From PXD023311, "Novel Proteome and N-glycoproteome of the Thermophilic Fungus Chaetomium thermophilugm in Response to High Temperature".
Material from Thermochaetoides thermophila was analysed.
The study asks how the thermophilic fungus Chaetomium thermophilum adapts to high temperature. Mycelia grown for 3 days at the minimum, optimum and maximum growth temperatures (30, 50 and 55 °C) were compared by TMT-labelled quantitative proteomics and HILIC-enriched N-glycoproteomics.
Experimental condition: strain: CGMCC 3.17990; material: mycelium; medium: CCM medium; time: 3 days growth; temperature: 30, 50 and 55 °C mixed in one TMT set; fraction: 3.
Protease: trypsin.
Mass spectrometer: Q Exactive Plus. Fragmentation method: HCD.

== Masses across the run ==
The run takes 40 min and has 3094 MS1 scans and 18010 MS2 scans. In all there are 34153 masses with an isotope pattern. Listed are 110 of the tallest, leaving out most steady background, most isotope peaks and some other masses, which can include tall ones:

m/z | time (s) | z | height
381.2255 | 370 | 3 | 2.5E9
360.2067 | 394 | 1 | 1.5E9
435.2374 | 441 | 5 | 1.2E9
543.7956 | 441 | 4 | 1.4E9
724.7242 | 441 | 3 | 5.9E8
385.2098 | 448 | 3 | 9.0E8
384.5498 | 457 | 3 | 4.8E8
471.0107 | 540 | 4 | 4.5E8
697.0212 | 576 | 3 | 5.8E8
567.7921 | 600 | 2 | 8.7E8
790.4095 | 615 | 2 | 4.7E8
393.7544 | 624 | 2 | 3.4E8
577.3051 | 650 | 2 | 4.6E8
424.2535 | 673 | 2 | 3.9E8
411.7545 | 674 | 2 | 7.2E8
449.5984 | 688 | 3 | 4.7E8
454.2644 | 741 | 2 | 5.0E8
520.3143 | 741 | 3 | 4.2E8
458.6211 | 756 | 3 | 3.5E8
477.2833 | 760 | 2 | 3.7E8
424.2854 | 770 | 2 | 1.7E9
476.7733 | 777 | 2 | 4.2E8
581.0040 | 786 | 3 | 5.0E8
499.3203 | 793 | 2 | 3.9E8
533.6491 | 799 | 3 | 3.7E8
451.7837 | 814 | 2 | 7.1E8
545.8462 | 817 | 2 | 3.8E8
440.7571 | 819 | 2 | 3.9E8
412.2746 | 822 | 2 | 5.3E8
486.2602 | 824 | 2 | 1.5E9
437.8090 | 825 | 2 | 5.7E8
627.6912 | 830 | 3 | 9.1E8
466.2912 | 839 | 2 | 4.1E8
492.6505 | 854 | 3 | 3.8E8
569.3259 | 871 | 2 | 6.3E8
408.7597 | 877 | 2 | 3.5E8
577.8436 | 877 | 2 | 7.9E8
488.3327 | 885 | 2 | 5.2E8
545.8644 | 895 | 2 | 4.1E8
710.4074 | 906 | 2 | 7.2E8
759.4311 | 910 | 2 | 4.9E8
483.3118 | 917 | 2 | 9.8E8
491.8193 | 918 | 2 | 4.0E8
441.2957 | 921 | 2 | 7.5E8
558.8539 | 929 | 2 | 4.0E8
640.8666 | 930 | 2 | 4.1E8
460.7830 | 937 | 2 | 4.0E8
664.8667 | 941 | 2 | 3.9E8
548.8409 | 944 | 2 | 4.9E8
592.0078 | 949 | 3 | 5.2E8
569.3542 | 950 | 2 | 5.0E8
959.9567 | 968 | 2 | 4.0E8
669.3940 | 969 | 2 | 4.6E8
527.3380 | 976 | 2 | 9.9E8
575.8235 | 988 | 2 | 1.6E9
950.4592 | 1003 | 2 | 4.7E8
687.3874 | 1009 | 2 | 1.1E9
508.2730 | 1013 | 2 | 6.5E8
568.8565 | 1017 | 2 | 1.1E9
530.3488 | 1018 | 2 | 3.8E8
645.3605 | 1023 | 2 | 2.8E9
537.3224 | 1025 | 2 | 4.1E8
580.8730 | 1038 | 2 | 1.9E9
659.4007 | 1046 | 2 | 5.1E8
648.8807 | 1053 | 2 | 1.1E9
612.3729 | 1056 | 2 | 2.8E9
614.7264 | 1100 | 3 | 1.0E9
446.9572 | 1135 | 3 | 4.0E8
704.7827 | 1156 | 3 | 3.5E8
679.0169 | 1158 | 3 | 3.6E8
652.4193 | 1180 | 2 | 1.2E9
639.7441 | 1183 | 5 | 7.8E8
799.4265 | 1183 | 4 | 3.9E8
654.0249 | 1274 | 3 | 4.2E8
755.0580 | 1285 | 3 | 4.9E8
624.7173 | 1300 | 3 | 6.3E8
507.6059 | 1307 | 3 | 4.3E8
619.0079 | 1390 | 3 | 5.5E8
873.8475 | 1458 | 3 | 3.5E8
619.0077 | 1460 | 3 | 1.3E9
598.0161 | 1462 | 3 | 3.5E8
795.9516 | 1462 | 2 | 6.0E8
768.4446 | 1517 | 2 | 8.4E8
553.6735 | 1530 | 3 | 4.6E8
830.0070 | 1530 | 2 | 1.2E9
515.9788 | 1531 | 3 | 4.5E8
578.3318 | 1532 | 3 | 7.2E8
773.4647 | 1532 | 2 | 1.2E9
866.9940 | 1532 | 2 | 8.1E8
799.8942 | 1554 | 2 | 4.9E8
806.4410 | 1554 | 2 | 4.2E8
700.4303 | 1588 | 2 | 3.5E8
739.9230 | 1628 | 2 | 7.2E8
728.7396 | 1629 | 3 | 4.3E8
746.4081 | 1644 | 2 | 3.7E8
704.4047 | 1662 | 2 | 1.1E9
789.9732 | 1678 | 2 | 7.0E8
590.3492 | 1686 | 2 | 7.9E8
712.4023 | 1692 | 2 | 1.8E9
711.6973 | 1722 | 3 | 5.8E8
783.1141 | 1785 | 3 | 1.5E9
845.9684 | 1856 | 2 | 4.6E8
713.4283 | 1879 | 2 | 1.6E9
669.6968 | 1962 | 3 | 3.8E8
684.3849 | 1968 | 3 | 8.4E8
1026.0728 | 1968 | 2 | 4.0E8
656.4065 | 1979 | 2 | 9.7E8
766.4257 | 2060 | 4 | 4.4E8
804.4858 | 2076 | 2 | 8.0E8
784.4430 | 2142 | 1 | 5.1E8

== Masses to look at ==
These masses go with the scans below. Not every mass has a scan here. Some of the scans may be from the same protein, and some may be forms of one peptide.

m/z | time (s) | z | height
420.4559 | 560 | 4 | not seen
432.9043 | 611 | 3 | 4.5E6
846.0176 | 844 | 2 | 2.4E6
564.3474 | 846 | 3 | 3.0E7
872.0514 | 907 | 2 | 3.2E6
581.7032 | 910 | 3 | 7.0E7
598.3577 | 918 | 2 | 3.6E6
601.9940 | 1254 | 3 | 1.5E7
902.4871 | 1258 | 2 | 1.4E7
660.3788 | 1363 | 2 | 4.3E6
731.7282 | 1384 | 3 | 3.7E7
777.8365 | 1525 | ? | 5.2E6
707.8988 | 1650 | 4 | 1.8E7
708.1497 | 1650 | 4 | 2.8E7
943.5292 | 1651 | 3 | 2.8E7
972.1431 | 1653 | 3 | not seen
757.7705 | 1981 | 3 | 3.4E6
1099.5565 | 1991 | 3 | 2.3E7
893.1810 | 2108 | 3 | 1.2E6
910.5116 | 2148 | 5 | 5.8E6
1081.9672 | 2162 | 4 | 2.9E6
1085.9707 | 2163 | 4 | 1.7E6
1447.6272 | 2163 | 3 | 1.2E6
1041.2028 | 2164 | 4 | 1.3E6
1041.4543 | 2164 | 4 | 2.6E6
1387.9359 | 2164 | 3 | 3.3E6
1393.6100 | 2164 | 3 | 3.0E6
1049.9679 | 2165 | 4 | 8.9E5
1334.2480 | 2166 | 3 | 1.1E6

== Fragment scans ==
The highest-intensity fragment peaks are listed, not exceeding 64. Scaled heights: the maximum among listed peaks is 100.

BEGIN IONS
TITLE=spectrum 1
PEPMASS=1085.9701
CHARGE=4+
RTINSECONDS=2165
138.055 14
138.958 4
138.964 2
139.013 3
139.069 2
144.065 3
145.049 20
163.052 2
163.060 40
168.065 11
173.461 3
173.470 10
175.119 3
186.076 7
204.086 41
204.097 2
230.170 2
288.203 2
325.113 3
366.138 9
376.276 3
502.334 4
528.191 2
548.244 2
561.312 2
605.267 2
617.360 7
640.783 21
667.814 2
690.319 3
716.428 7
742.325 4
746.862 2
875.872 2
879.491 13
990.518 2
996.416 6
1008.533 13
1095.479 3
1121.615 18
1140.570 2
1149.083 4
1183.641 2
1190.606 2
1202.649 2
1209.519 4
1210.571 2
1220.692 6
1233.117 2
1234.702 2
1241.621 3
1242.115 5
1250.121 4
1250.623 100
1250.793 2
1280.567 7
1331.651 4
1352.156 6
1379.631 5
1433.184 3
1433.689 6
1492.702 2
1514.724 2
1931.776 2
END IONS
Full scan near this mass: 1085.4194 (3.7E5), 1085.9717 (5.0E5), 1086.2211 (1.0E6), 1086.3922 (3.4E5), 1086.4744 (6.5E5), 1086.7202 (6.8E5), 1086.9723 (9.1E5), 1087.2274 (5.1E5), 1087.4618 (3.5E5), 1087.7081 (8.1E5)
Likeliest peptide: [+229.1629]-NC[+57.0215]SSDVNAVIEYVDTILR carrying about 2044 Da of N-glycan of unsettled composition
Probability: 0.90
Assigned peaks: 1250.623 [Y1++], 204.086 [oxonium HexNAc], 1121.615 [y9+], 138.055 [oxonium HexNAc fragment], 879.491 [y7+], 1008.533 [y8+], 168.065 [oxonium HexNAc-2H2O], 366.138 [oxonium HexHexNAc], 716.428 [y6+], 186.076 [oxonium HexNAc-H2O], 617.360 [y5+], 1433.689 [Y3++ isotope], 1352.156 [Y2++], 1220.692 [y10+], 502.334 [y4+], 1149.083 [Y0++], 1433.184 [Y3++], 144.065 [oxonium HexNAc fragment], 175.119 [y1+], 561.312 [y9++], 528.191 [oxonium Hex2HexNAc], 230.170 [tag ion], 288.203 [y2+], 990.518 [y8-H2O+]

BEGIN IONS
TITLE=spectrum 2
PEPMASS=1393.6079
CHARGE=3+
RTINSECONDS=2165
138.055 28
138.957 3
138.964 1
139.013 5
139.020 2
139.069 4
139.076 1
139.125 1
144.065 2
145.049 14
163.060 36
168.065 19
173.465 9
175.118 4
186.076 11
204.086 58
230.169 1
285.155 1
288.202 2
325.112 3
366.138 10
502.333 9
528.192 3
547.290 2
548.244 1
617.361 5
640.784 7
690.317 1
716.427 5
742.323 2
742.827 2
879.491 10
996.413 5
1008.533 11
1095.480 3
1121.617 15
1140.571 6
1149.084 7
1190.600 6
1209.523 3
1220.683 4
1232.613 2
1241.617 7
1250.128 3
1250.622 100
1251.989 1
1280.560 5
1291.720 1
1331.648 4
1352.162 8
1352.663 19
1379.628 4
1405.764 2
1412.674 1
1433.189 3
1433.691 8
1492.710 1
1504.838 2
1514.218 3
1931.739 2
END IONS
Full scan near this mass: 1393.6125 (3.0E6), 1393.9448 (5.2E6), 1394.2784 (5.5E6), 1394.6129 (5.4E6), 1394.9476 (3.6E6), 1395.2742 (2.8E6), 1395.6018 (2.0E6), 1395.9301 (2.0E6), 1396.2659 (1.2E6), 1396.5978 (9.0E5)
Likeliest peptide: [+229.1629]-NC[+57.0215]SSDVNAVIEYVDTILR carrying about 1882 Da of N-glycan of unsettled composition
Probability: 0.90
Assigned peaks: 1250.622 [Y1++], 204.086 [oxonium HexNAc], 138.055 [oxonium HexNAc fragment], 1352.663 [Y2++ isotope], 168.065 [oxonium HexNAc-2H2O], 1121.617 [y9+], 186.076 [oxonium HexNAc-H2O], 1008.533 [y8+], 879.491 [y7+], 366.138 [oxonium HexHexNAc], 502.333 [y4+], 1352.162 [Y2++], 1433.691 [Y3++ isotope], 1149.084 [Y0++], 716.427 [y6+], 617.361 [y5+], 1220.683 [y10+], 175.118 [y1+], 1433.189 [Y3++], 1514.218 [Y4++], 528.192 [oxonium Hex2HexNAc], 288.202 [y2+], 144.065 [oxonium HexNAc fragment], 1405.764 [y12+], 1504.838 [y13+], 1291.720 [y11+], 230.169 [tag ion], 285.155 [int VNA]

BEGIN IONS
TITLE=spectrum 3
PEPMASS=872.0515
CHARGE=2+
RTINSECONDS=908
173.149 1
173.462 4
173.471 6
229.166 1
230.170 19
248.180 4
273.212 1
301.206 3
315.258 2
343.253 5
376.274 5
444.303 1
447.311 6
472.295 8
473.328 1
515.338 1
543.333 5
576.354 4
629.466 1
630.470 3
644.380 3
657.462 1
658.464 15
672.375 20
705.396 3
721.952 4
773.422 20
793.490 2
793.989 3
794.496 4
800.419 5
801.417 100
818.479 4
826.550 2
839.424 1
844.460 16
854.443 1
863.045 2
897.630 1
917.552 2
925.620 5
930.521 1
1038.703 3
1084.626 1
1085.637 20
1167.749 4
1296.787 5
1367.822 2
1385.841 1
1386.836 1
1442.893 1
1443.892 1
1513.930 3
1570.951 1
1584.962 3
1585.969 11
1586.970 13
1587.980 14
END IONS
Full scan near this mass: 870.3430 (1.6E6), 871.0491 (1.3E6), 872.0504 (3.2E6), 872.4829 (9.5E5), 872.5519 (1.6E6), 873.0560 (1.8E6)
Likeliest peptide: [+229.1629]-AK[+229.1629]PAVIEEAK[+229.1629]
Probability: 0.99
Assigned peaks: 1085.637 [y8+], 230.170 [tag ion], 658.464 [b2+], 447.311 [y2+], 376.274 [y1+], 925.620 [b5+], 1296.787 [b8+], 576.354 [y3+], 721.952 [y9++], 818.479 [y5+], 1167.749 [b7+], 705.396 [y4+], 630.470 [a2+], 1038.703 [b6+], 301.206 [b1+], 1367.822 [b9+], 863.045 [p-H2O++], 917.552 [y6+], 826.550 [b4+], 1443.892 [y9+ isotope], 897.630 [a5+], 1442.893 [y9+], 273.212 [a1+]

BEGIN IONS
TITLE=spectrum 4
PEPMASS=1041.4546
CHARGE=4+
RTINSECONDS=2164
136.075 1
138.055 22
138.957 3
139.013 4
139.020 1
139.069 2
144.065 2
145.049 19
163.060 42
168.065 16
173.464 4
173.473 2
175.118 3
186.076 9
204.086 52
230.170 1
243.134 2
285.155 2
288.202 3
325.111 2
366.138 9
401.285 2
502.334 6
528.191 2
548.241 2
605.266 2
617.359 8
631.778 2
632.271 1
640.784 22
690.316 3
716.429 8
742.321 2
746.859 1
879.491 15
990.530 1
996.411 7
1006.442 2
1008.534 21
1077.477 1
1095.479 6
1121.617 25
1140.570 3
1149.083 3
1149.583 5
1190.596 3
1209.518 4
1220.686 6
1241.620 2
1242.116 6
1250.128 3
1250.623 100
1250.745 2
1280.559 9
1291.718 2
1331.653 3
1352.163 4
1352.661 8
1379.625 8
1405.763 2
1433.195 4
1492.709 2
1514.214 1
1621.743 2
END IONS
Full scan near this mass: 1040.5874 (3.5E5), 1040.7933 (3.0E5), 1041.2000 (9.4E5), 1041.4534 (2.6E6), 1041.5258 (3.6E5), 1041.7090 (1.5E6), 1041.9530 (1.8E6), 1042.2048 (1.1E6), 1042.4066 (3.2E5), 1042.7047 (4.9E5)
Likeliest peptide: [+229.1629]-N[+1864.6342]C[+57.0215]SSDVNAVIEYVDTILR as its M+1 isotope
Probability: 0.90
Assigned peaks: 1250.623 [Y1++], 204.086 [oxonium HexNAc], 1121.617 [y9+], 138.055 [oxonium HexNAc fragment], 1008.534 [y8+], 168.065 [oxonium HexNAc-2H2O], 879.491 [y7+], 186.076 [oxonium HexNAc-H2O], 366.138 [oxonium HexHexNAc], 617.359 [y5+], 1352.661 [Y2++ isotope], 716.429 [y6+], 1220.686 [y10+], 502.334 [y4+], 1149.583 [Y0++ isotope], 1352.163 [Y2++], 1433.195 [Y3++], 175.118 [y1+], 1149.083 [Y0++], 288.202 [y2+], 1006.442 [b7+], 144.065 [oxonium HexNAc fragment], 528.191 [oxonium Hex2HexNAc], 1405.763 [y12+], 401.285 [y3+], 243.134 [int IE], 285.155 [int VNA], 1291.718 [y11+], 1077.477 [b8+], 136.075 [Imm-Y], 230.170 [tag ion], 990.530 [y8-H2O+], 1514.214 [Y4++]

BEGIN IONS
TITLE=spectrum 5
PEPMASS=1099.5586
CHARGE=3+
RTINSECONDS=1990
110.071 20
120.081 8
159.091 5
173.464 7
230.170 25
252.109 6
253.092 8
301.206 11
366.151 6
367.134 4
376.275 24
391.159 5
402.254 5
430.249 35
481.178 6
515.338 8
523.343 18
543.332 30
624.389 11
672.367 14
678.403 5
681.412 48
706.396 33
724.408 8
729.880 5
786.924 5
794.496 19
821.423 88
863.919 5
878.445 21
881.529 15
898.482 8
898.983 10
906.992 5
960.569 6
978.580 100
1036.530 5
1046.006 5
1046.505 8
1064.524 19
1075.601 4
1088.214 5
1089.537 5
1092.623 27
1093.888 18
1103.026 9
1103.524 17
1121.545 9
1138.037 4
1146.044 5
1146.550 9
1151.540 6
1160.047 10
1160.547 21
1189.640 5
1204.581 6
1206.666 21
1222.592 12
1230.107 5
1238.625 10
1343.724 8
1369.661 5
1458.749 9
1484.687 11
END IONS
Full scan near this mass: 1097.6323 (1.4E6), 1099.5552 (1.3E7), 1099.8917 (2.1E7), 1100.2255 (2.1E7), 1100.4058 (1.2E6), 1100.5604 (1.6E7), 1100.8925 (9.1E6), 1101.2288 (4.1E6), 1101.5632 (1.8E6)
Likeliest peptide: [+229.1629]-AEIYN[+0.9840]GWGTFDQLIDHNNPSLGTFK[+229.1629]
Probability: 0.99
Assigned peaks: 978.580 [y7+], 821.423 [b5+], 681.412 [y4+], 430.249 [b2+], 706.396 [b4+], 543.332 [b3+], 1092.623 [y8+], 230.170 [tag ion], 376.275 [y1+], 1160.547 [b18++ isotope], 1206.666 [y9+], 878.445 [b6+], 110.071 [Imm-H], 794.496 [y5+], 1064.524 [b7+], 1093.888 [p-NH3+++], 523.343 [y2+], 1103.524 [b8-H2O+], 881.529 [y6+], 672.367 [y10++], 1222.592 [b9+], 624.389 [y3+], 301.206 [b1+], 1484.687 [b11+], 1238.625 [y20++], 1160.047 [b18++], 898.983 [y14-NH3++ isotope], 1103.026 [b17++], 1121.545 [b8+], 1458.749 [y11+], 515.338 [a3+], 1343.724 [y10+], 1046.505 [b7-H2O+], 898.482 [y14-NH3++], 120.081 [Imm-F], 253.092 [int DH], 252.109 [int HN], 960.569 [y7-H2O+], 366.151 [int HNN], 1151.540 [b18-NH3++], 481.178 [int DHNN], 1204.581 [b9-H2O+], 402.254 [a2+], 1230.107 [y20-NH3++], 159.091 [Imm-W], 1046.006 [b16++], 1369.661 [b10+], 1036.530 [a7+], 729.880 [y11++], 678.403 [a4+], 906.992 [y14++], 391.159 [int FDQ], 1189.640 [y9-NH3+], 367.134 [int DHN], 1075.601 [y8-NH3+]

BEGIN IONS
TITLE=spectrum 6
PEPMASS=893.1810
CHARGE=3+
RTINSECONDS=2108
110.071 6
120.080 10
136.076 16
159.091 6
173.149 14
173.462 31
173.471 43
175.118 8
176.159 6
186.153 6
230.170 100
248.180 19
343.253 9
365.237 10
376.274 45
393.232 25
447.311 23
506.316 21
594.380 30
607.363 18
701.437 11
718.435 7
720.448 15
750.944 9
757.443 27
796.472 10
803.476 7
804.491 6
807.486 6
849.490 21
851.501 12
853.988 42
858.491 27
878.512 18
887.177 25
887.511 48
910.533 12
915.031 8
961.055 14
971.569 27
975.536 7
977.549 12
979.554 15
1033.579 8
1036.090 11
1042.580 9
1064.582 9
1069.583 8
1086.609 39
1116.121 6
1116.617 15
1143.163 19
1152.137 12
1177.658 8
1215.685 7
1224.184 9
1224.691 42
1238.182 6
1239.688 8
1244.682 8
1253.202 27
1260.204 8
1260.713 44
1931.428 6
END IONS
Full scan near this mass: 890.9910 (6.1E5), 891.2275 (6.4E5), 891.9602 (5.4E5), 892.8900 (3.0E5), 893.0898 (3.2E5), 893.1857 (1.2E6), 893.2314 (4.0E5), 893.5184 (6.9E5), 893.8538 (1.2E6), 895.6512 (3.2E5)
Likeliest peptide: [+229.1629]-YLTLEQSLK[+229.1629]D[+57.0215]LTYFAK[+229.1629]
Probability: 0.90
Assigned peaks: 230.170 [tag ion], 887.511 [p-NH3+++], 376.274 [y1+], 853.988 [b10++], 1086.609 [y14++], 594.380 [y3+], 971.569 [y6+], 757.443 [y4+], 858.491 [y5+], 393.232 [b1+], 887.177 [p-H2O+++], 447.311 [y2+], 506.316 [b2+], 849.490 [b5+], 1143.163 [y15++], 607.363 [b3+], 136.076 [Imm-Y], 979.554 [y12++], 720.448 [b4+], 1116.617 [b14++ isotope], 961.055 [b12++], 910.533 [b11++], 977.549 [b6+], 1036.090 [y13++], 120.080 [Imm-F], 365.237 [a1+], 1064.582 [b7+], 1042.580 [b13++], 750.944 [y8++], 915.031 [y11++], 1177.658 [b8+], 1033.579 [b13-H2O++], 1116.121 [b14++], 807.486 [y9++]

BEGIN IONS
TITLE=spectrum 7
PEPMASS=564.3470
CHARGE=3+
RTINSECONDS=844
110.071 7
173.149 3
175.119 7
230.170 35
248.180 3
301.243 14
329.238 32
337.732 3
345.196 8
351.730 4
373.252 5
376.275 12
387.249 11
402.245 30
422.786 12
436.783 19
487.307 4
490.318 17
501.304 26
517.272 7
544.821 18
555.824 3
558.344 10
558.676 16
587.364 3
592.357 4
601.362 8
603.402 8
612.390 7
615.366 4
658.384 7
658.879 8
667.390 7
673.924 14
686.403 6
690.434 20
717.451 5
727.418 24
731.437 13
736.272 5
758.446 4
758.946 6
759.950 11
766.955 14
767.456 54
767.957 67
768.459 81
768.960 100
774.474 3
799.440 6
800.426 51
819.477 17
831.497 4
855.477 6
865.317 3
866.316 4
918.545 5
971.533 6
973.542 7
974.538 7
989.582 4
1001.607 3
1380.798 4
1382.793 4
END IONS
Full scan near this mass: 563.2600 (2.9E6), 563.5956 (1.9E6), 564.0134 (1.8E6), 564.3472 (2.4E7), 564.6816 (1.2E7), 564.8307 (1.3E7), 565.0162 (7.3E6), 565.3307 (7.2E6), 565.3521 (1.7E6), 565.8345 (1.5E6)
Likeliest peptide: [+229.1629]-DK[+229.1629]AVESLNK[+229.1629]
Probability: 0.99
Assigned peaks: 230.170 [tag ion], 501.304 [b5++], 690.434 [y4+], 436.783 [b4++], 544.821 [b6++], 819.477 [y5+], 490.318 [y2+], 558.676 [p-NH3+++], 673.924 [y8++], 376.275 [y1+], 387.249 [b3++], 558.344 [p-H2O+++], 658.879 [b8++ isotope], 601.362 [b7++], 603.402 [y3+], 345.196 [b1+], 658.384 [b8++], 918.545 [y6+], 351.730 [b2++], 989.582 [y7+], 592.357 [b7-H2O++], 1001.607 [b5+]

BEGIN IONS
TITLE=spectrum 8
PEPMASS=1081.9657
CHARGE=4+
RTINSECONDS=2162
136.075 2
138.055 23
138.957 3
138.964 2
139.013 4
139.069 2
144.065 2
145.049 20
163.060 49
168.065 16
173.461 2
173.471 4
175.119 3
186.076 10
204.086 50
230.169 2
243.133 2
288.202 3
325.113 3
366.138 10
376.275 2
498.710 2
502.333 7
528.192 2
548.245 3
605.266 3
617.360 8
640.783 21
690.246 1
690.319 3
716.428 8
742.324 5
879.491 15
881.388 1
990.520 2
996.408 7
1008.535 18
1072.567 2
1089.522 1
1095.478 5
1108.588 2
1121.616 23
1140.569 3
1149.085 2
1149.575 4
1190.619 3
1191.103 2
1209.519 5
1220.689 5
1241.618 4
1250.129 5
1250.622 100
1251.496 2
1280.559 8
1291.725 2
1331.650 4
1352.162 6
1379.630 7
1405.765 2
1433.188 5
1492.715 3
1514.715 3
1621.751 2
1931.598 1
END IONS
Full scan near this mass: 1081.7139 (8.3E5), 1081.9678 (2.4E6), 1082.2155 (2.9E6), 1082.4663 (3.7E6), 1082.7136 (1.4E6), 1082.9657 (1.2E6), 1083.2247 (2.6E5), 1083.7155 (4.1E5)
Likeliest peptide: [+229.1629]-N[+2026.6870]C[+57.0215]SSDVNAVIEYVDTILR as its M+1 isotope
Probability: 0.90
Assigned peaks: 1250.622 [Y1++], 204.086 [oxonium HexNAc], 138.055 [oxonium HexNAc fragment], 1121.616 [y9+], 1008.535 [y8+], 168.065 [oxonium HexNAc-2H2O], 879.491 [y7+], 366.138 [oxonium HexHexNAc], 186.076 [oxonium HexNAc-H2O], 716.428 [y6+], 617.360 [y5+], 502.333 [y4+], 1352.162 [Y2++], 1433.188 [Y3++], 1220.689 [y10+], 175.119 [y1+], 288.202 [y2+], 230.169 [tag ion], 1291.725 [y11+], 243.133 [int IE], 144.065 [oxonium HexNAc fragment], 1405.765 [y12+], 136.075 [Imm-Y], 1149.085 [Y0++], 990.520 [y8-H2O+], 528.192 [oxonium Hex2HexNAc]

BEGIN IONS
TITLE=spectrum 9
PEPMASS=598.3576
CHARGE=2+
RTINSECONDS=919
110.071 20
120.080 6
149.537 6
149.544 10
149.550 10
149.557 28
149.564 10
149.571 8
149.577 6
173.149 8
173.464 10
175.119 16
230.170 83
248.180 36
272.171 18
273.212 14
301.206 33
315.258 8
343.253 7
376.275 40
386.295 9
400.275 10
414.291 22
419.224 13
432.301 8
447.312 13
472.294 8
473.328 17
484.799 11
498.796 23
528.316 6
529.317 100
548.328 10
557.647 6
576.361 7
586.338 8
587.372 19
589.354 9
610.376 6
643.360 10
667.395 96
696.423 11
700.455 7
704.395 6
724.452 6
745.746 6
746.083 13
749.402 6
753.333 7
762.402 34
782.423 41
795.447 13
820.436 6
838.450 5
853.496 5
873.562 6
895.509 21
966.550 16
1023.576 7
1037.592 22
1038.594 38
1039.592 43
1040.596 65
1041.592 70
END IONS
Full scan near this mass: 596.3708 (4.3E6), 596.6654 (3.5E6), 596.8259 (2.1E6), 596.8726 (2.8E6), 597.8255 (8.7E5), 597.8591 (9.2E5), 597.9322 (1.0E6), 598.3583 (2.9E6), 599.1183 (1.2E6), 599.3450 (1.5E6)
Likeliest peptide: [+229.1629]-ALDGYAK[+229.1629]
Probability: 0.99
Assigned peaks: 529.317 [b3+], 667.395 [y4+], 230.170 [tag ion], 782.423 [y5+], 376.275 [y1+], 301.206 [b1+], 414.291 [b2+], 895.509 [y6+], 273.212 [a1+], 447.312 [y2+], 589.354 [p-H2O++], 386.295 [a2+], 586.338 [b4+], 749.402 [b5+], 820.436 [b6+], 610.376 [y3+]

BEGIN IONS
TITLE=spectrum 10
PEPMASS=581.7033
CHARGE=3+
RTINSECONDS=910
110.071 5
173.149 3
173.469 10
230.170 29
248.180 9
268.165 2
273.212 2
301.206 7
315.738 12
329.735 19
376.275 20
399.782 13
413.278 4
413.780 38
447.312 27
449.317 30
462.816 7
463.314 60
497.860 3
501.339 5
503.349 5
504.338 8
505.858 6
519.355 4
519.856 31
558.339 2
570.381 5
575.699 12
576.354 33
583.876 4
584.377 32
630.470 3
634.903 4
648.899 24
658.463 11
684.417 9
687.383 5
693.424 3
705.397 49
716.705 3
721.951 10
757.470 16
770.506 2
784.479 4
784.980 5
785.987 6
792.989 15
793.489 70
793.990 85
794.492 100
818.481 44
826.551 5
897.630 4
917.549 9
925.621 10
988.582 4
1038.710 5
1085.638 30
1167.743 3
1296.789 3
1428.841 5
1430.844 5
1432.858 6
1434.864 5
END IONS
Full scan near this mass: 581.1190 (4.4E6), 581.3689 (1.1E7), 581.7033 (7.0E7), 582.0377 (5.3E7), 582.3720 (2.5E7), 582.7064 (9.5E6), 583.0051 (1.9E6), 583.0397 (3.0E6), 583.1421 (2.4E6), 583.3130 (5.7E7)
Same neutral mass as scan 3, at another charge and at about the same time. Recurring here: that scan's y1+, y2+, y3+, y4+, y5+, y6+, y8+ and y9++.
Likeliest peptide: [+229.1629]-AK[+229.1629]PAVIEEAK[+229.1629]
Probability: 0.99
Assigned peaks: 463.314 [b5++], 705.397 [y4+], 818.481 [y5+], 413.780 [b4++], 576.354 [y3+], 584.377 [b7++], 519.856 [b6++], 1085.638 [y8+], 230.170 [tag ion], 447.312 [y2+], 648.899 [b8++], 376.275 [y1+], 329.735 [b2++], 575.699 [p-H2O+++], 658.463 [b2+], 721.951 [y9++], 925.621 [b5+], 684.417 [b9++], 917.549 [y6+], 301.206 [b1+], 687.383 [y4-H2O+], 1038.710 [b6+], 826.551 [b4+], 988.582 [y7+], 897.630 [a5+], 1296.789 [b8+], 630.470 [a2+], 1167.743 [b7+], 268.165 [int PAV], 558.339 [y3-H2O+], 273.212 [a1+]

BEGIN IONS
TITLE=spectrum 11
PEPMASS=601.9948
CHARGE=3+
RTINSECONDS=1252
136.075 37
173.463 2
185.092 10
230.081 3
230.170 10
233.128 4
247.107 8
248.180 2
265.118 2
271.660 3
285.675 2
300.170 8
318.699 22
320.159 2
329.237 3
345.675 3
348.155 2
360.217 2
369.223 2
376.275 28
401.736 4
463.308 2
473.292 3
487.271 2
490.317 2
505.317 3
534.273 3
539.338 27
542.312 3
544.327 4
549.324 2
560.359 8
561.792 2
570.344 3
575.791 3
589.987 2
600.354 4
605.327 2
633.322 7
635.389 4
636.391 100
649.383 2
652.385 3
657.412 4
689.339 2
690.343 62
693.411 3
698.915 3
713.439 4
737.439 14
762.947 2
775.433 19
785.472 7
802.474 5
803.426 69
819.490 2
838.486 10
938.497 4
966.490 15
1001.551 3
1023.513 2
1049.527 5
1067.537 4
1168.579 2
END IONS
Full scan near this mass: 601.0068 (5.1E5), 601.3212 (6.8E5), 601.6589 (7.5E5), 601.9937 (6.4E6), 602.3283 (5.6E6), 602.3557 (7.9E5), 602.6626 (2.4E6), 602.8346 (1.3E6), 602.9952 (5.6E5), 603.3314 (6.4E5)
Likeliest peptide: [+229.1629]-VSGC[+57.0215]GLYTTPYK[+229.1629]
Probability: 0.99
Assigned peaks: 636.391 [y3+], 803.426 [b6+], 690.343 [b5+], 136.075 [Imm-Y], 376.275 [y1+], 539.338 [y2+], 318.699 [y3++], 775.433 [a6+], 966.490 [b7+], 737.439 [y4+], 838.486 [y5+], 230.170 [tag ion], 247.107 [int YT-H2O], 633.322 [b4+], 1049.527 [b8-H2O+], 1067.537 [b8+], 938.497 [a7+], 329.237 [b1+], 1001.551 [y6+], 473.292 [b3+], 265.118 [int YT], 605.327 [a4+], 369.223 [y4++], 360.217 [y4-H2O++], 1168.579 [b9+]

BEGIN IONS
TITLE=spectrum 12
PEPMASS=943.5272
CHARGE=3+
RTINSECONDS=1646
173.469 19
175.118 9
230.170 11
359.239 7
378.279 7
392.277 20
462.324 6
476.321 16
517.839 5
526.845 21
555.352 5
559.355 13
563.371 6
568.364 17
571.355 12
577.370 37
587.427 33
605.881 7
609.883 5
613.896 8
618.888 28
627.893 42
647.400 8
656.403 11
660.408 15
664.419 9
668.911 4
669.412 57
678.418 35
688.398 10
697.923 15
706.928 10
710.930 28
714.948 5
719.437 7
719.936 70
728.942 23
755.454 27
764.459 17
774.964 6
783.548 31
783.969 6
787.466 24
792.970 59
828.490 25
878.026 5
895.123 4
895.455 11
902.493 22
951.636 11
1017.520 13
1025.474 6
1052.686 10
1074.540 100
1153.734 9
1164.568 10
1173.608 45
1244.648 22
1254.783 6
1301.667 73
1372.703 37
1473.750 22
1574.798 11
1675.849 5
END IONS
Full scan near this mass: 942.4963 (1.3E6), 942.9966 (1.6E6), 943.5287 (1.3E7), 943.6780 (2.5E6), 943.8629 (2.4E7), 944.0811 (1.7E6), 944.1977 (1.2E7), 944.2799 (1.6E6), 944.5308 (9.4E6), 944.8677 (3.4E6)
Likeliest peptide: [+229.1629]-K[+229.1629]PVPATTTTTAGAVGDDVESILAR
Probability: 0.99
Assigned peaks: 1074.540 [y10+], 1301.667 [y13+], 719.936 [b10-H2O++], 792.970 [b12++], 669.412 [b9-H2O++], 1173.608 [y11+], 627.893 [b8++], 1372.703 [y14+], 577.370 [b7++], 678.418 [b9++], 587.427 [b1+], 783.548 [b3+], 618.888 [b8-H2O++], 755.454 [b11-H2O++], 828.490 [b13++], 787.466 [y7+], 728.942 [b10++], 1244.648 [y12+], 902.493 [y8+], 1473.750 [y15+], 526.845 [b6++], 392.277 [b3++], 568.364 [b7-H2O++], 764.459 [b11++], 476.321 [b5++], 1017.520 [y9+], 559.355 [y5+], 230.170 [tag ion], 951.636 [b5+], 1574.798 [y16+], 1052.686 [b6+], 688.398 [y6+], 175.118 [y1+], 1153.734 [b7+], 359.239 [y3+], 1254.783 [b8+], 783.969 [b12-H2O++], 878.026 [b14++], 1675.849 [y17+], 517.839 [b6-H2O++]

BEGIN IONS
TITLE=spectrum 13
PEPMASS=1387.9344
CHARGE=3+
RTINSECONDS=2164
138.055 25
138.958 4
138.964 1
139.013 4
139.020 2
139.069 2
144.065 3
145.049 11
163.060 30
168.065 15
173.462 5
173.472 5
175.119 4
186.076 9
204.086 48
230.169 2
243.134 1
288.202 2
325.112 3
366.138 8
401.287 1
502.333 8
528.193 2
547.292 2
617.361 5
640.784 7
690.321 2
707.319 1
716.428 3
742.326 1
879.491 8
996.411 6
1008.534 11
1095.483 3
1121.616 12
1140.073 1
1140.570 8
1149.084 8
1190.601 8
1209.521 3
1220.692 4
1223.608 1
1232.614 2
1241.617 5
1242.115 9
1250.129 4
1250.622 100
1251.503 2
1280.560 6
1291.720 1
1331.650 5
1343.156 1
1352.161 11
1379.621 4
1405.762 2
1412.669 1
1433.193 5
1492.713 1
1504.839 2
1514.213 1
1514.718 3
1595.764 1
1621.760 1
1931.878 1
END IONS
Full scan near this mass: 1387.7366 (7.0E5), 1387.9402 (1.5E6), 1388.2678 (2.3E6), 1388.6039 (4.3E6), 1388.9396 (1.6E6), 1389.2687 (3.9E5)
Likeliest peptide: [+229.1629]-N[+1864.6342]C[+57.0215]SSDVNAVIEYVDTILR
Probability: 0.90
Assigned peaks: 1250.622 [Y1++], 204.086 [oxonium HexNAc], 138.055 [oxonium HexNAc fragment], 168.065 [oxonium HexNAc-2H2O], 1121.616 [y9+], 1008.534 [y8+], 1352.161 [Y2++], 186.076 [oxonium HexNAc-H2O], 502.333 [y4+], 879.491 [y7+], 1149.084 [Y0++], 366.138 [oxonium HexHexNAc], 1433.193 [Y3++], 617.361 [y5+], 1220.692 [y10+], 175.119 [y1+], 716.428 [y6+], 1514.718 [Y4++ isotope], 144.065 [oxonium HexNAc fragment], 1504.839 [y13+], 1405.762 [y12+], 528.193 [oxonium Hex2HexNAc], 288.202 [y2+], 230.169 [tag ion], 1514.213 [Y4++], 401.287 [y3+], 1291.720 [y11+], 243.134 [int IE]

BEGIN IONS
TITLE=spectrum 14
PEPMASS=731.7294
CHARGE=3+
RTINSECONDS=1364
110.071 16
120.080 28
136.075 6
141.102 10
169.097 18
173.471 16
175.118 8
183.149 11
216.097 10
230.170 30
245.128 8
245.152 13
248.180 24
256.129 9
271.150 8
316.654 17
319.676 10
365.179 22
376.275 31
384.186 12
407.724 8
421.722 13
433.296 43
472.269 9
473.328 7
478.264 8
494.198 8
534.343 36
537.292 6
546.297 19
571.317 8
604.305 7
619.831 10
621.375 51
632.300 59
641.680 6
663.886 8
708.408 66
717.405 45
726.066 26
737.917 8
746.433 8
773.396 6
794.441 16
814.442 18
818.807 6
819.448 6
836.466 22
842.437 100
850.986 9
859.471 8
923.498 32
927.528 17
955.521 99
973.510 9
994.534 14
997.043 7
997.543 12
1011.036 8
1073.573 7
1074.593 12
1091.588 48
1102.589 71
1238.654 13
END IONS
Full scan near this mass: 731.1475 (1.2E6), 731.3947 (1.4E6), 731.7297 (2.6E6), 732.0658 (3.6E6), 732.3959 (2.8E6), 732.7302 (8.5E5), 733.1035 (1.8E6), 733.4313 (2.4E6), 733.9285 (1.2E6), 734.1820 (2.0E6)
Likeliest peptide: [+229.1629]-NQC[+57.0215]PLIFPASQSSTGK[+229.1629]
Probability: 0.99
Assigned peaks: 842.437 [b5+], 955.521 [b6+], 1102.589 [b7+], 708.408 [y5+], 632.300 [b3+], 621.375 [y4+], 1091.588 [y9+], 433.296 [y2+], 534.343 [y3+], 923.498 [y7+], 376.275 [y1+], 230.170 [tag ion], 120.080 [Imm-F], 836.466 [y6+], 546.297 [y9++], 814.442 [a5+], 169.097 [int PA], 927.528 [a6+], 994.534 [y8+], 1238.654 [y10+], 384.186 [int PASQ], 1074.593 [a7+], 619.831 [y10++], 216.097 [int SQ], 141.102 [int PA-CO], 256.129 [int PAS], 472.269 [b2+], 245.128 [int FP], 1073.573 [y9-H2O+], 604.305 [a3+], 537.292 [y9-H2O++]

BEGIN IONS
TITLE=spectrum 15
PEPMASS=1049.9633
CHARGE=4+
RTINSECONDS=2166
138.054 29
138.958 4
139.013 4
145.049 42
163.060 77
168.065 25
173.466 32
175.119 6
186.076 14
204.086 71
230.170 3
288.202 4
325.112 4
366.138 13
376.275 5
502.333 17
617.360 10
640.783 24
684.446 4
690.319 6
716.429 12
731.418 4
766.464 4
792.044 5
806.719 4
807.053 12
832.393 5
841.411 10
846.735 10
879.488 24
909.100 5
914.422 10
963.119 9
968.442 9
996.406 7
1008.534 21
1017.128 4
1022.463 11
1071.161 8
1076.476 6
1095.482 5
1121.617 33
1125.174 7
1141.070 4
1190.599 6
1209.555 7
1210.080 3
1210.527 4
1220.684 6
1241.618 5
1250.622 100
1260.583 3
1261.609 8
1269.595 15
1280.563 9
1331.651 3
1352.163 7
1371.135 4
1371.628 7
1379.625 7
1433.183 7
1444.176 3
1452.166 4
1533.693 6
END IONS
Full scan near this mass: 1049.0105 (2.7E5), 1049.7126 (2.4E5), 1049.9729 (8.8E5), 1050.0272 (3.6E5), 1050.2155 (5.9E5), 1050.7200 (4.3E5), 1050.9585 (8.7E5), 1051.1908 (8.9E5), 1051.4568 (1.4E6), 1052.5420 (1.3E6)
Likeliest peptide: [+229.1629]-NC[+57.0215]SSDVNAVIEYVDTILR plus an N-glycan near 1899 Da; its composition is open, taking the precursor as the M+1 isotope peak
Probability: 0.90
Assigned peaks: 1250.622 [Y1++], 204.086 [oxonium HexNAc], 1121.617 [y9+], 138.054 [oxonium HexNAc fragment], 168.065 [oxonium HexNAc-2H2O], 879.488 [y7+], 1008.534 [y8+], 502.333 [y4+], 186.076 [oxonium HexNAc-H2O], 366.138 [oxonium HexHexNAc], 716.429 [y6+], 617.360 [y5+], 1433.183 [Y3++], 1352.163 [Y2++], 1220.684 [y10+], 175.119 [y1+], 288.202 [y2+], 230.170 [tag ion]

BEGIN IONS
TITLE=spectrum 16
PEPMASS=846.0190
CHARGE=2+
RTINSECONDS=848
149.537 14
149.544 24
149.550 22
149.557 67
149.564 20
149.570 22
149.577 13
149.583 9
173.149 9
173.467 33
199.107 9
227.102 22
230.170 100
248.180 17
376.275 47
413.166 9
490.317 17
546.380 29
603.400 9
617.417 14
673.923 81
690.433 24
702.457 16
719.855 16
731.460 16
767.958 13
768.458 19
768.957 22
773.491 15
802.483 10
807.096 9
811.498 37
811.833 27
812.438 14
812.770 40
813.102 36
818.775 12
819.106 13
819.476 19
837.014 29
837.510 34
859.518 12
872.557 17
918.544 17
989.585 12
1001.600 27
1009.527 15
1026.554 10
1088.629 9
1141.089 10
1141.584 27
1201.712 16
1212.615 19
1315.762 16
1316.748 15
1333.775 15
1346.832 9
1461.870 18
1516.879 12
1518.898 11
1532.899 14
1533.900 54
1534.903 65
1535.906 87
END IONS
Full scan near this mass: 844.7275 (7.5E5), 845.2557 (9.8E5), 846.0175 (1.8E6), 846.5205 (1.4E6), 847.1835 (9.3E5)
The same neutral mass as scan 7, in a different charge state and at about the same time. The peaks in common include that scan's y1+, y2+, y3+, y4+, y5+, y6+, y7+ and y8++.
Likeliest peptide: [+229.1629]-DK[+229.1629]AVESLNK[+229.1629]
Probability: 0.99
Assigned peaks: 230.170 [tag ion], 673.923 [y8++], 376.275 [y1+], 837.510 [p-NH3++], 837.014 [p-H2O++], 1001.600 [b5+], 690.433 [y4+], 819.476 [y5+], 490.317 [y2+], 872.557 [b4+], 918.544 [y6+], 1315.762 [b8+], 1201.712 [b7+], 702.457 [b2+], 773.491 [b3+], 989.585 [y7+], 603.400 [y3+], 1346.832 [y8+], 1088.629 [b6+]

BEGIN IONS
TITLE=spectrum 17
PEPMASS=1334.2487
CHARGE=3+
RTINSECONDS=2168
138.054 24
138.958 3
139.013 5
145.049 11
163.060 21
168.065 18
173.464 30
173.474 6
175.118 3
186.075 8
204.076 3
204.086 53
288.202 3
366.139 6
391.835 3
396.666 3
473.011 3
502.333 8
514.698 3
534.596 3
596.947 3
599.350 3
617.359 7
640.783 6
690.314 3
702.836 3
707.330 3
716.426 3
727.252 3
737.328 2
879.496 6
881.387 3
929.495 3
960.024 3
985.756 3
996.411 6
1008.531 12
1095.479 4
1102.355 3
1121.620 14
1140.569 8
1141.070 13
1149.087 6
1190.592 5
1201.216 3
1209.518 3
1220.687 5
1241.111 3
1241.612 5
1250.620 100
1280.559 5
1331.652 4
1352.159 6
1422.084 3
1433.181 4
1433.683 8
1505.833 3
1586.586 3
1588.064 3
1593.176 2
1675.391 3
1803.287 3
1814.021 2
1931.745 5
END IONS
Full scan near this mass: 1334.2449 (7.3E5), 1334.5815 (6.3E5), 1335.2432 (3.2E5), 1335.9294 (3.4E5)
Likeliest peptide: [+229.1629]-N[+1702.5813]C[+57.0215]SSDVNAVIEYVDTILR as its M+1 isotope
Probability: 0.90
Assigned peaks: 1250.620 [Y1++], 204.086 [oxonium HexNAc], 138.054 [oxonium HexNAc fragment], 168.065 [oxonium HexNAc-2H2O], 1121.620 [y9+], 1008.531 [y8+], 1433.683 [Y3++ isotope], 186.075 [oxonium HexNAc-H2O], 502.333 [y4+], 617.359 [y5+], 879.496 [y7+], 1352.159 [Y2++], 1149.087 [Y0++], 366.139 [oxonium HexHexNAc], 1220.687 [y10+], 1433.181 [Y3++], 175.118 [y1+], 599.350 [y5-H2O+], 716.426 [y6+], 288.202 [y2+]

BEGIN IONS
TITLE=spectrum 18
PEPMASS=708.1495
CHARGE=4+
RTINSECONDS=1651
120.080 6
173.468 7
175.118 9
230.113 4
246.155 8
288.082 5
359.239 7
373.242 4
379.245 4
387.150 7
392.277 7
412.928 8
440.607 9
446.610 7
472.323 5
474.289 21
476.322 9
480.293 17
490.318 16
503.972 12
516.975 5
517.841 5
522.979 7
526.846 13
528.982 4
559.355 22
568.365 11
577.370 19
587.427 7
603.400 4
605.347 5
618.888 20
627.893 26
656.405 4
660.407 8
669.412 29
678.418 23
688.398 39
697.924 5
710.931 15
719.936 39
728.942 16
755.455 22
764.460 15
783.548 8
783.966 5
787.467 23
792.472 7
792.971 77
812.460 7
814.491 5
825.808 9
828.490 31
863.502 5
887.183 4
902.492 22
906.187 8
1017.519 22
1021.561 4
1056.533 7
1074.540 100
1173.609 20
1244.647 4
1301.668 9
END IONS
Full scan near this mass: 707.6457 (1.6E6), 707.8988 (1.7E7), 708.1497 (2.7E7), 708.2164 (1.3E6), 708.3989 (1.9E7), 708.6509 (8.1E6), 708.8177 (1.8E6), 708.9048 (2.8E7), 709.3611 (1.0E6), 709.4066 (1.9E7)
Likeliest peptide: [+229.1629]-K[+229.1629]PVPATTTTTAGAVGDDVESILAR as its M+1 isotope
Probability: 0.99
Assigned peaks: 1074.540 [y10+], 792.971 [b12++], 719.936 [b10-H2O++], 688.398 [y6+], 828.490 [b13++], 669.412 [b9-H2O++], 627.893 [b8++], 678.418 [b9++], 787.467 [y7+], 1017.519 [y9+], 755.455 [b11-H2O++], 902.492 [y8+], 559.355 [y5+], 1173.609 [y11+], 618.888 [b8-H2O++], 577.370 [b7++], 728.942 [b10++], 764.460 [b11++], 526.846 [b6++], 568.365 [b7-H2O++], 1301.668 [y13+], 175.118 [y1+], 476.322 [b5++], 246.155 [y2+], 783.548 [b3+], 359.239 [y3+], 587.427 [b1+], 392.277 [b3++], 387.150 [int VGDD], 1056.533 [y10-H2O+], 517.841 [b6-H2O++], 783.966 [b12-H2O++], 288.082 [int GDD], 472.323 [y4+], 230.113 [int TAG], 1244.647 [y12+], 1021.561 [b17++]

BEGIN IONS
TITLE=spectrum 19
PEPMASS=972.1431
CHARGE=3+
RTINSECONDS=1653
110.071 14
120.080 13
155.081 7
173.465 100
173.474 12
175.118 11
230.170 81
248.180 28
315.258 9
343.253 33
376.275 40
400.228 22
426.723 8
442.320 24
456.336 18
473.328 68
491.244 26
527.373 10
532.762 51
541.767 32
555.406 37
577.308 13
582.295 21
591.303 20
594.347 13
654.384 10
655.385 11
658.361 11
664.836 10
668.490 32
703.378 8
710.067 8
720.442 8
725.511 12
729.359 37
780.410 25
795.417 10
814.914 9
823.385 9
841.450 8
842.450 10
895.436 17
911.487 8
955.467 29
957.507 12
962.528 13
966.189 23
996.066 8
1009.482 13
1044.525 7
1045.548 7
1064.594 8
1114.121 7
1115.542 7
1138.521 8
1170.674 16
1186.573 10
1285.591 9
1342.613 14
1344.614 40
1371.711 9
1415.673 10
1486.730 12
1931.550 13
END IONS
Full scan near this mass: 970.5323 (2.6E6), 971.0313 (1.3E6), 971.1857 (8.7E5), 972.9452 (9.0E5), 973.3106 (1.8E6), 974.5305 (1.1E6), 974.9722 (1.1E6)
Likeliest peptide: [+229.1629]-IEEGHGETVFEIGFENN[+0.9840]GESMK[+229.1629] as its M+2 isotope
Probability: 0.90
Assigned peaks: 230.170 [tag ion], 532.762 [b8-H2O++], 376.275 [y1+], 729.359 [b11++], 343.253 [b1+], 541.767 [b8++], 491.244 [b7++], 780.410 [y5+], 582.295 [b9-H2O++], 591.303 [b9++], 895.436 [y6+], 110.071 [Imm-H], 1342.613 [y10+], 594.347 [y3+], 1009.482 [y7+], 120.080 [Imm-F], 658.361 [b4+], 664.836 [b10++], 795.417 [b5+], 315.258 [a1+], 1285.591 [y9+], 1138.521 [y8+], 426.723 [b6++]

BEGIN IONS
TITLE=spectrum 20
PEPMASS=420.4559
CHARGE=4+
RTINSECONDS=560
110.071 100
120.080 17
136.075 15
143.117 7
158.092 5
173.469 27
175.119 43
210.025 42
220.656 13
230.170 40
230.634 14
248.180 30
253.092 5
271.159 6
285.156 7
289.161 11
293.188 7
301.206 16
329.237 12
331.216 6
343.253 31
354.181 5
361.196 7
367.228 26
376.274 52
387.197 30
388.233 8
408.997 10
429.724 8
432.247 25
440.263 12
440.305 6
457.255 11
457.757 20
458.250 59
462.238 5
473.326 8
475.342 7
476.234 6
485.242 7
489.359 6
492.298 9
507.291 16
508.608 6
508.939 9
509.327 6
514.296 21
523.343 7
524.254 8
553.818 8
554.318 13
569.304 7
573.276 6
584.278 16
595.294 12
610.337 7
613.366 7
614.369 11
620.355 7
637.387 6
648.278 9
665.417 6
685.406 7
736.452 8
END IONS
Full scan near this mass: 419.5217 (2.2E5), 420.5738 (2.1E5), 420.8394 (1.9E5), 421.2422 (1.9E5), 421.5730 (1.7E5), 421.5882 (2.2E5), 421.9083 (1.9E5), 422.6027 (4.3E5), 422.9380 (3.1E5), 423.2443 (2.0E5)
Likeliest peptide: [+229.1629]-AMHTNGQHDPWR
Probability: 0.99
Assigned peaks: 110.071 [Imm-H], 458.250 [y3+], 175.119 [y1+], 230.170 [tag ion], 432.247 [b2+], 301.206 [b1+], 569.304 [b3+], 485.242 [b7++], 361.196 [y2+], 285.156 [b3++], 573.276 [y4+], 476.234 [b7-H2O++], 158.092 [y1-NH3+]
Likely interfering peptide: [+229.1629]-LPPQAHPDR (3+), giving 387.197 [y3+], 440.305 [b2+], 524.254 [y4+], 595.294 [y5+], 665.417 [b4+], 736.452 [b5+]

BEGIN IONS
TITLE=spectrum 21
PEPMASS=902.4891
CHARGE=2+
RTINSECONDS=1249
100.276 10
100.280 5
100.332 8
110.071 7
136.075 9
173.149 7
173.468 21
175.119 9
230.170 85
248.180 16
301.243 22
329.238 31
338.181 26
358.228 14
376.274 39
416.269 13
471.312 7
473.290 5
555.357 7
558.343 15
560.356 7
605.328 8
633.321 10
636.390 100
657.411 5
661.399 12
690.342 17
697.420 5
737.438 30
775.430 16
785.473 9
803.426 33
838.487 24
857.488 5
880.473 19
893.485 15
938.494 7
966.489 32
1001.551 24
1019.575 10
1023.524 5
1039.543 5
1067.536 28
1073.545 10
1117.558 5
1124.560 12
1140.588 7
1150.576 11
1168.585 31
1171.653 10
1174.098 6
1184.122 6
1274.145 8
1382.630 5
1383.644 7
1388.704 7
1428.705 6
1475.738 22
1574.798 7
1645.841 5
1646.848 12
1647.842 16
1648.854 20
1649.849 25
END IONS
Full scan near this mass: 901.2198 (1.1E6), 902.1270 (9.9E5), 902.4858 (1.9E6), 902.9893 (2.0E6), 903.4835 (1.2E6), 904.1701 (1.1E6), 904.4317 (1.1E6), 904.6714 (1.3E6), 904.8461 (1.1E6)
The same neutral mass as scan 11, at another charge and at about the same time. Shared peaks include that scan's b7+, b8+, b9+, y1+, y3+, y4+, y5+ and y6+.
Likeliest peptide: [+229.1629]-VSGC[+57.0215]GLYTTPYK[+229.1629]
Probability: 0.99
Assigned peaks: 636.390 [y3+], 230.170 [tag ion], 376.274 [y1+], 803.426 [b6+], 966.489 [b7+], 1168.585 [b9+], 329.238 [b1+], 737.438 [y4+], 1067.536 [b8+], 1001.551 [y6+], 838.487 [y5+], 1475.738 [y11+], 301.243 [a1+], 690.342 [b5+], 775.430 [a6+], 893.485 [p-H2O++], 416.269 [b2+], 1150.576 [b9-H2O+], 1171.653 [y8+], 633.321 [b4+], 136.075 [Imm-Y], 605.328 [a4+], 1140.588 [a9+], 938.494 [a7+], 1388.704 [y10+], 1428.705 [b11+], 473.290 [b3+], 1039.543 [a8+]

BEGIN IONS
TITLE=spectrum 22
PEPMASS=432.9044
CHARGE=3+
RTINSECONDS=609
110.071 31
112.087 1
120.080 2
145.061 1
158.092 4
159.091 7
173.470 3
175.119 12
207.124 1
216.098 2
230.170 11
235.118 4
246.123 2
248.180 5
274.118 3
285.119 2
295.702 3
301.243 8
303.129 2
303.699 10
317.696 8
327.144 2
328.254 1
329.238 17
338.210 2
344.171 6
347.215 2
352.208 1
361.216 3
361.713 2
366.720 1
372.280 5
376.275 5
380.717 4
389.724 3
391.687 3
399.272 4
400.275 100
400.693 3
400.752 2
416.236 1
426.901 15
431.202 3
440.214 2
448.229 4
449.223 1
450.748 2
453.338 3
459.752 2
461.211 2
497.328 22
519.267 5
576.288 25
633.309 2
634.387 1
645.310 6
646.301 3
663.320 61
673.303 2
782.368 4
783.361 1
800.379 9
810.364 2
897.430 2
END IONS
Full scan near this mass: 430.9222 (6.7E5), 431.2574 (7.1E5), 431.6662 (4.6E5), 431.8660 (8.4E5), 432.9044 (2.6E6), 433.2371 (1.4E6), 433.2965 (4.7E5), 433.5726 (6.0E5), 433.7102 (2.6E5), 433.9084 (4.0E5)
Likeliest peptide: [+229.1629]-VAPHSGASWR
Probability: 0.99
Assigned peaks: 400.275 [b2+], 663.320 [y6+], 110.071 [Imm-H], 576.288 [y5+], 497.328 [b3+], 329.238 [b1+], 426.901 [p-H2O+++], 175.119 [y1+], 230.170 [tag ion], 800.379 [y7+], 301.243 [a1+], 317.696 [b4++], 159.091 [Imm-W], 645.310 [y6-H2O+], 344.171 [y2-NH3+], 519.267 [y4+], 372.280 [a2+], 235.118 [int PH], 448.229 [y3+], 782.368 [y7-H2O+], 158.092 [y1-NH3+], 380.717 [b6-H2O++], 361.216 [b5++], 391.687 [y7-H2O++], 431.202 [y3-NH3+], 274.118 [int SW], 389.724 [b6++], 400.693 [y7++], 897.430 [y8+], 246.123 [int SW-CO], 459.752 [b8-H2O++], 440.214 [y8-H2O++], 216.098 [int SGA], 303.129 [int SGAS], 207.124 [int PH-CO], 352.208 [b5-H2O++], 145.061 [int SG], 112.087 [Imm-R-NH3], 416.236 [b7-H2O++], 634.387 [b4+], 449.223 [y8++]

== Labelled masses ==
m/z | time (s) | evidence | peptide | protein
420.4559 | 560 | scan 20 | [+229.1629]-AMHTNGQHDPWR | Serine-type peptidase-like protein (G0S9E9)
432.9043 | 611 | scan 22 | [+229.1629]-VAPHSGASWR | MICOS complex subunit MIC60 (G0SHY5)
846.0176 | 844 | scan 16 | [+229.1629]-DK[+229.1629]AVESLNK[+229.1629] | Phosphatase PP2A regulatory subunit A/Splicing factor 3B subunit 1-like HEAT repeat domain-containing protein (G0S6I9)
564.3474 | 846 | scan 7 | [+229.1629]-DK[+229.1629]AVESLNK[+229.1629] | Phosphatase PP2A regulatory subunit A/Splicing factor 3B subunit 1-like HEAT repeat domain-containing protein (G0S6I9)
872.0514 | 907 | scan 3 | [+229.1629]-AK[+229.1629]PAVIEEAK[+229.1629] | MICOS complex subunit MIC60 (G0SHY5)
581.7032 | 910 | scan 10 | [+229.1629]-AK[+229.1629]PAVIEEAK[+229.1629] | MICOS complex subunit MIC60 (G0SHY5)
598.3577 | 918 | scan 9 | [+229.1629]-ALDGYAK[+229.1629] | Serine-type peptidase-like protein (G0S9E9)
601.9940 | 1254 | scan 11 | [+229.1629]-VSGC[+57.0215]GLYTTPYK[+229.1629] | Phosphatase PP2A regulatory subunit A/Splicing factor 3B subunit 1-like HEAT repeat domain-containing protein (G0S6I9)
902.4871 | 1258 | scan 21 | [+229.1629]-VSGC[+57.0215]GLYTTPYK[+229.1629] | Phosphatase PP2A regulatory subunit A/Splicing factor 3B subunit 1-like HEAT repeat domain-containing protein (G0S6I9)
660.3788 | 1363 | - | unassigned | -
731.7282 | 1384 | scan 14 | [+229.1629]-NQC[+57.0215]PLIFPASQSSTGK[+229.1629] | Serine-type peptidase-like protein (G0S9E9)
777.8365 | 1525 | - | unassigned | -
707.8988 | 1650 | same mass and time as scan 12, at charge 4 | [+229.1629]-K[+229.1629]PVPATTTTTAGAVGDDVESILAR | MICOS complex subunit MIC60 (G0SHY5)
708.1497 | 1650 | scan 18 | [+229.1629]-K[+229.1629]PVPATTTTTAGAVGDDVESILAR as its M+1 isotope | MICOS complex subunit MIC60 (G0SHY5)
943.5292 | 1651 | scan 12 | [+229.1629]-K[+229.1629]PVPATTTTTAGAVGDDVESILAR | MICOS complex subunit MIC60 (G0SHY5)
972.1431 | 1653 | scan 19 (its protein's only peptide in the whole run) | [+229.1629]-IEEGHGETVFEIGFENN[+0.9840]GESMK[+229.1629] as its M+2 isotope | GTP-binding protein 1-like protein (G0SFQ3) (rests on one peptide)
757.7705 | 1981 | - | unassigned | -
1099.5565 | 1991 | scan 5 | [+229.1629]-AEIYN[+0.9840]GWGTFDQLIDHNNPSLGTFK[+229.1629] | Serine-type peptidase-like protein (G0S9E9)
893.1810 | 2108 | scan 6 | [+229.1629]-YLTLEQSLK[+229.1629]D[+57.0215]LTYFAK[+229.1629] | Serine-type peptidase-like protein (G0S9E9)
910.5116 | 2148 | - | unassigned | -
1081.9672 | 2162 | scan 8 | [+229.1629]-N[+2026.6870]C[+57.0215]SSDVNAVIEYVDTILR as its M+1 isotope | Serine-type peptidase-like protein (G0S9E9)
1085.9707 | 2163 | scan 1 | [+229.1629]-NC[+57.0215]SSDVNAVIEYVDTILR carrying about 2044 Da of N-glycan of unsettled composition | Serine-type peptidase-like protein (G0S9E9)
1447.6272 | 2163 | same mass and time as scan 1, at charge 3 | [+229.1629]-NC[+57.0215]SSDVNAVIEYVDTILR with an N-glycan of about 2044 Da, composition not settled | Serine-type peptidase-like protein (G0S9E9)
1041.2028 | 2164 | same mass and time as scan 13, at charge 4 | [+229.1629]-N[+1864.6342]C[+57.0215]SSDVNAVIEYVDTILR | Serine-type peptidase-like protein (G0S9E9)
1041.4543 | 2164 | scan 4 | [+229.1629]-N[+1864.6342]C[+57.0215]SSDVNAVIEYVDTILR as its M+1 isotope | Serine-type peptidase-like protein (G0S9E9)
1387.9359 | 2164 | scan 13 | [+229.1629]-N[+1864.6342]C[+57.0215]SSDVNAVIEYVDTILR | Serine-type peptidase-like protein (G0S9E9)
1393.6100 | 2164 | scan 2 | [+229.1629]-NC[+57.0215]SSDVNAVIEYVDTILR, glycosylated (about 1882 Da of glycan, composition uncertain) | Serine-type peptidase-like protein (G0S9E9)
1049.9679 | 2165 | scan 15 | [+229.1629]-NC[+57.0215]SSDVNAVIEYVDTILR carrying about 1899 Da of N-glycan of unsettled composition, taking the precursor as the M+1 isotope peak | Serine-type peptidase-like protein (G0S9E9)
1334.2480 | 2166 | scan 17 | [+229.1629]-N[+1702.5813]C[+57.0215]SSDVNAVIEYVDTILR as its M+1 isotope | Serine-type peptidase-like protein (G0S9E9)

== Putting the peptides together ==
- Scans 1, 2, 4, 5, 6, 8, 9, 13, 14, 15, 17 and 20: 6 peptides of Serine-type peptidase-like protein (CTHT_0045610, G0S9E9, Chaetomium thermophilum). These scans cover residues 45-69, 145-160, 232-249, 329-335, 421-436 and 465-476 of its 551 residues.
- Scans 3, 10, 12, 18 and 22: 3 peptides of MICOS complex subunit MIC60 (CTHT_0073820, G0SHY5, Chaetomium thermophilum). These scans cover residues 186-195, 225-234 and 608-631 of its 693 residues.
- Scans 7, 11, 16 and 21: 2 peptides of Phosphatase PP2A regulatory subunit A/Splicing factor 3B subunit 1-like HEAT repeat domain-containing protein (CTHT_0026380, G0S6I9, Chaetomium thermophilum). These scans cover residues 106-114 and 145-156 of its 612 residues.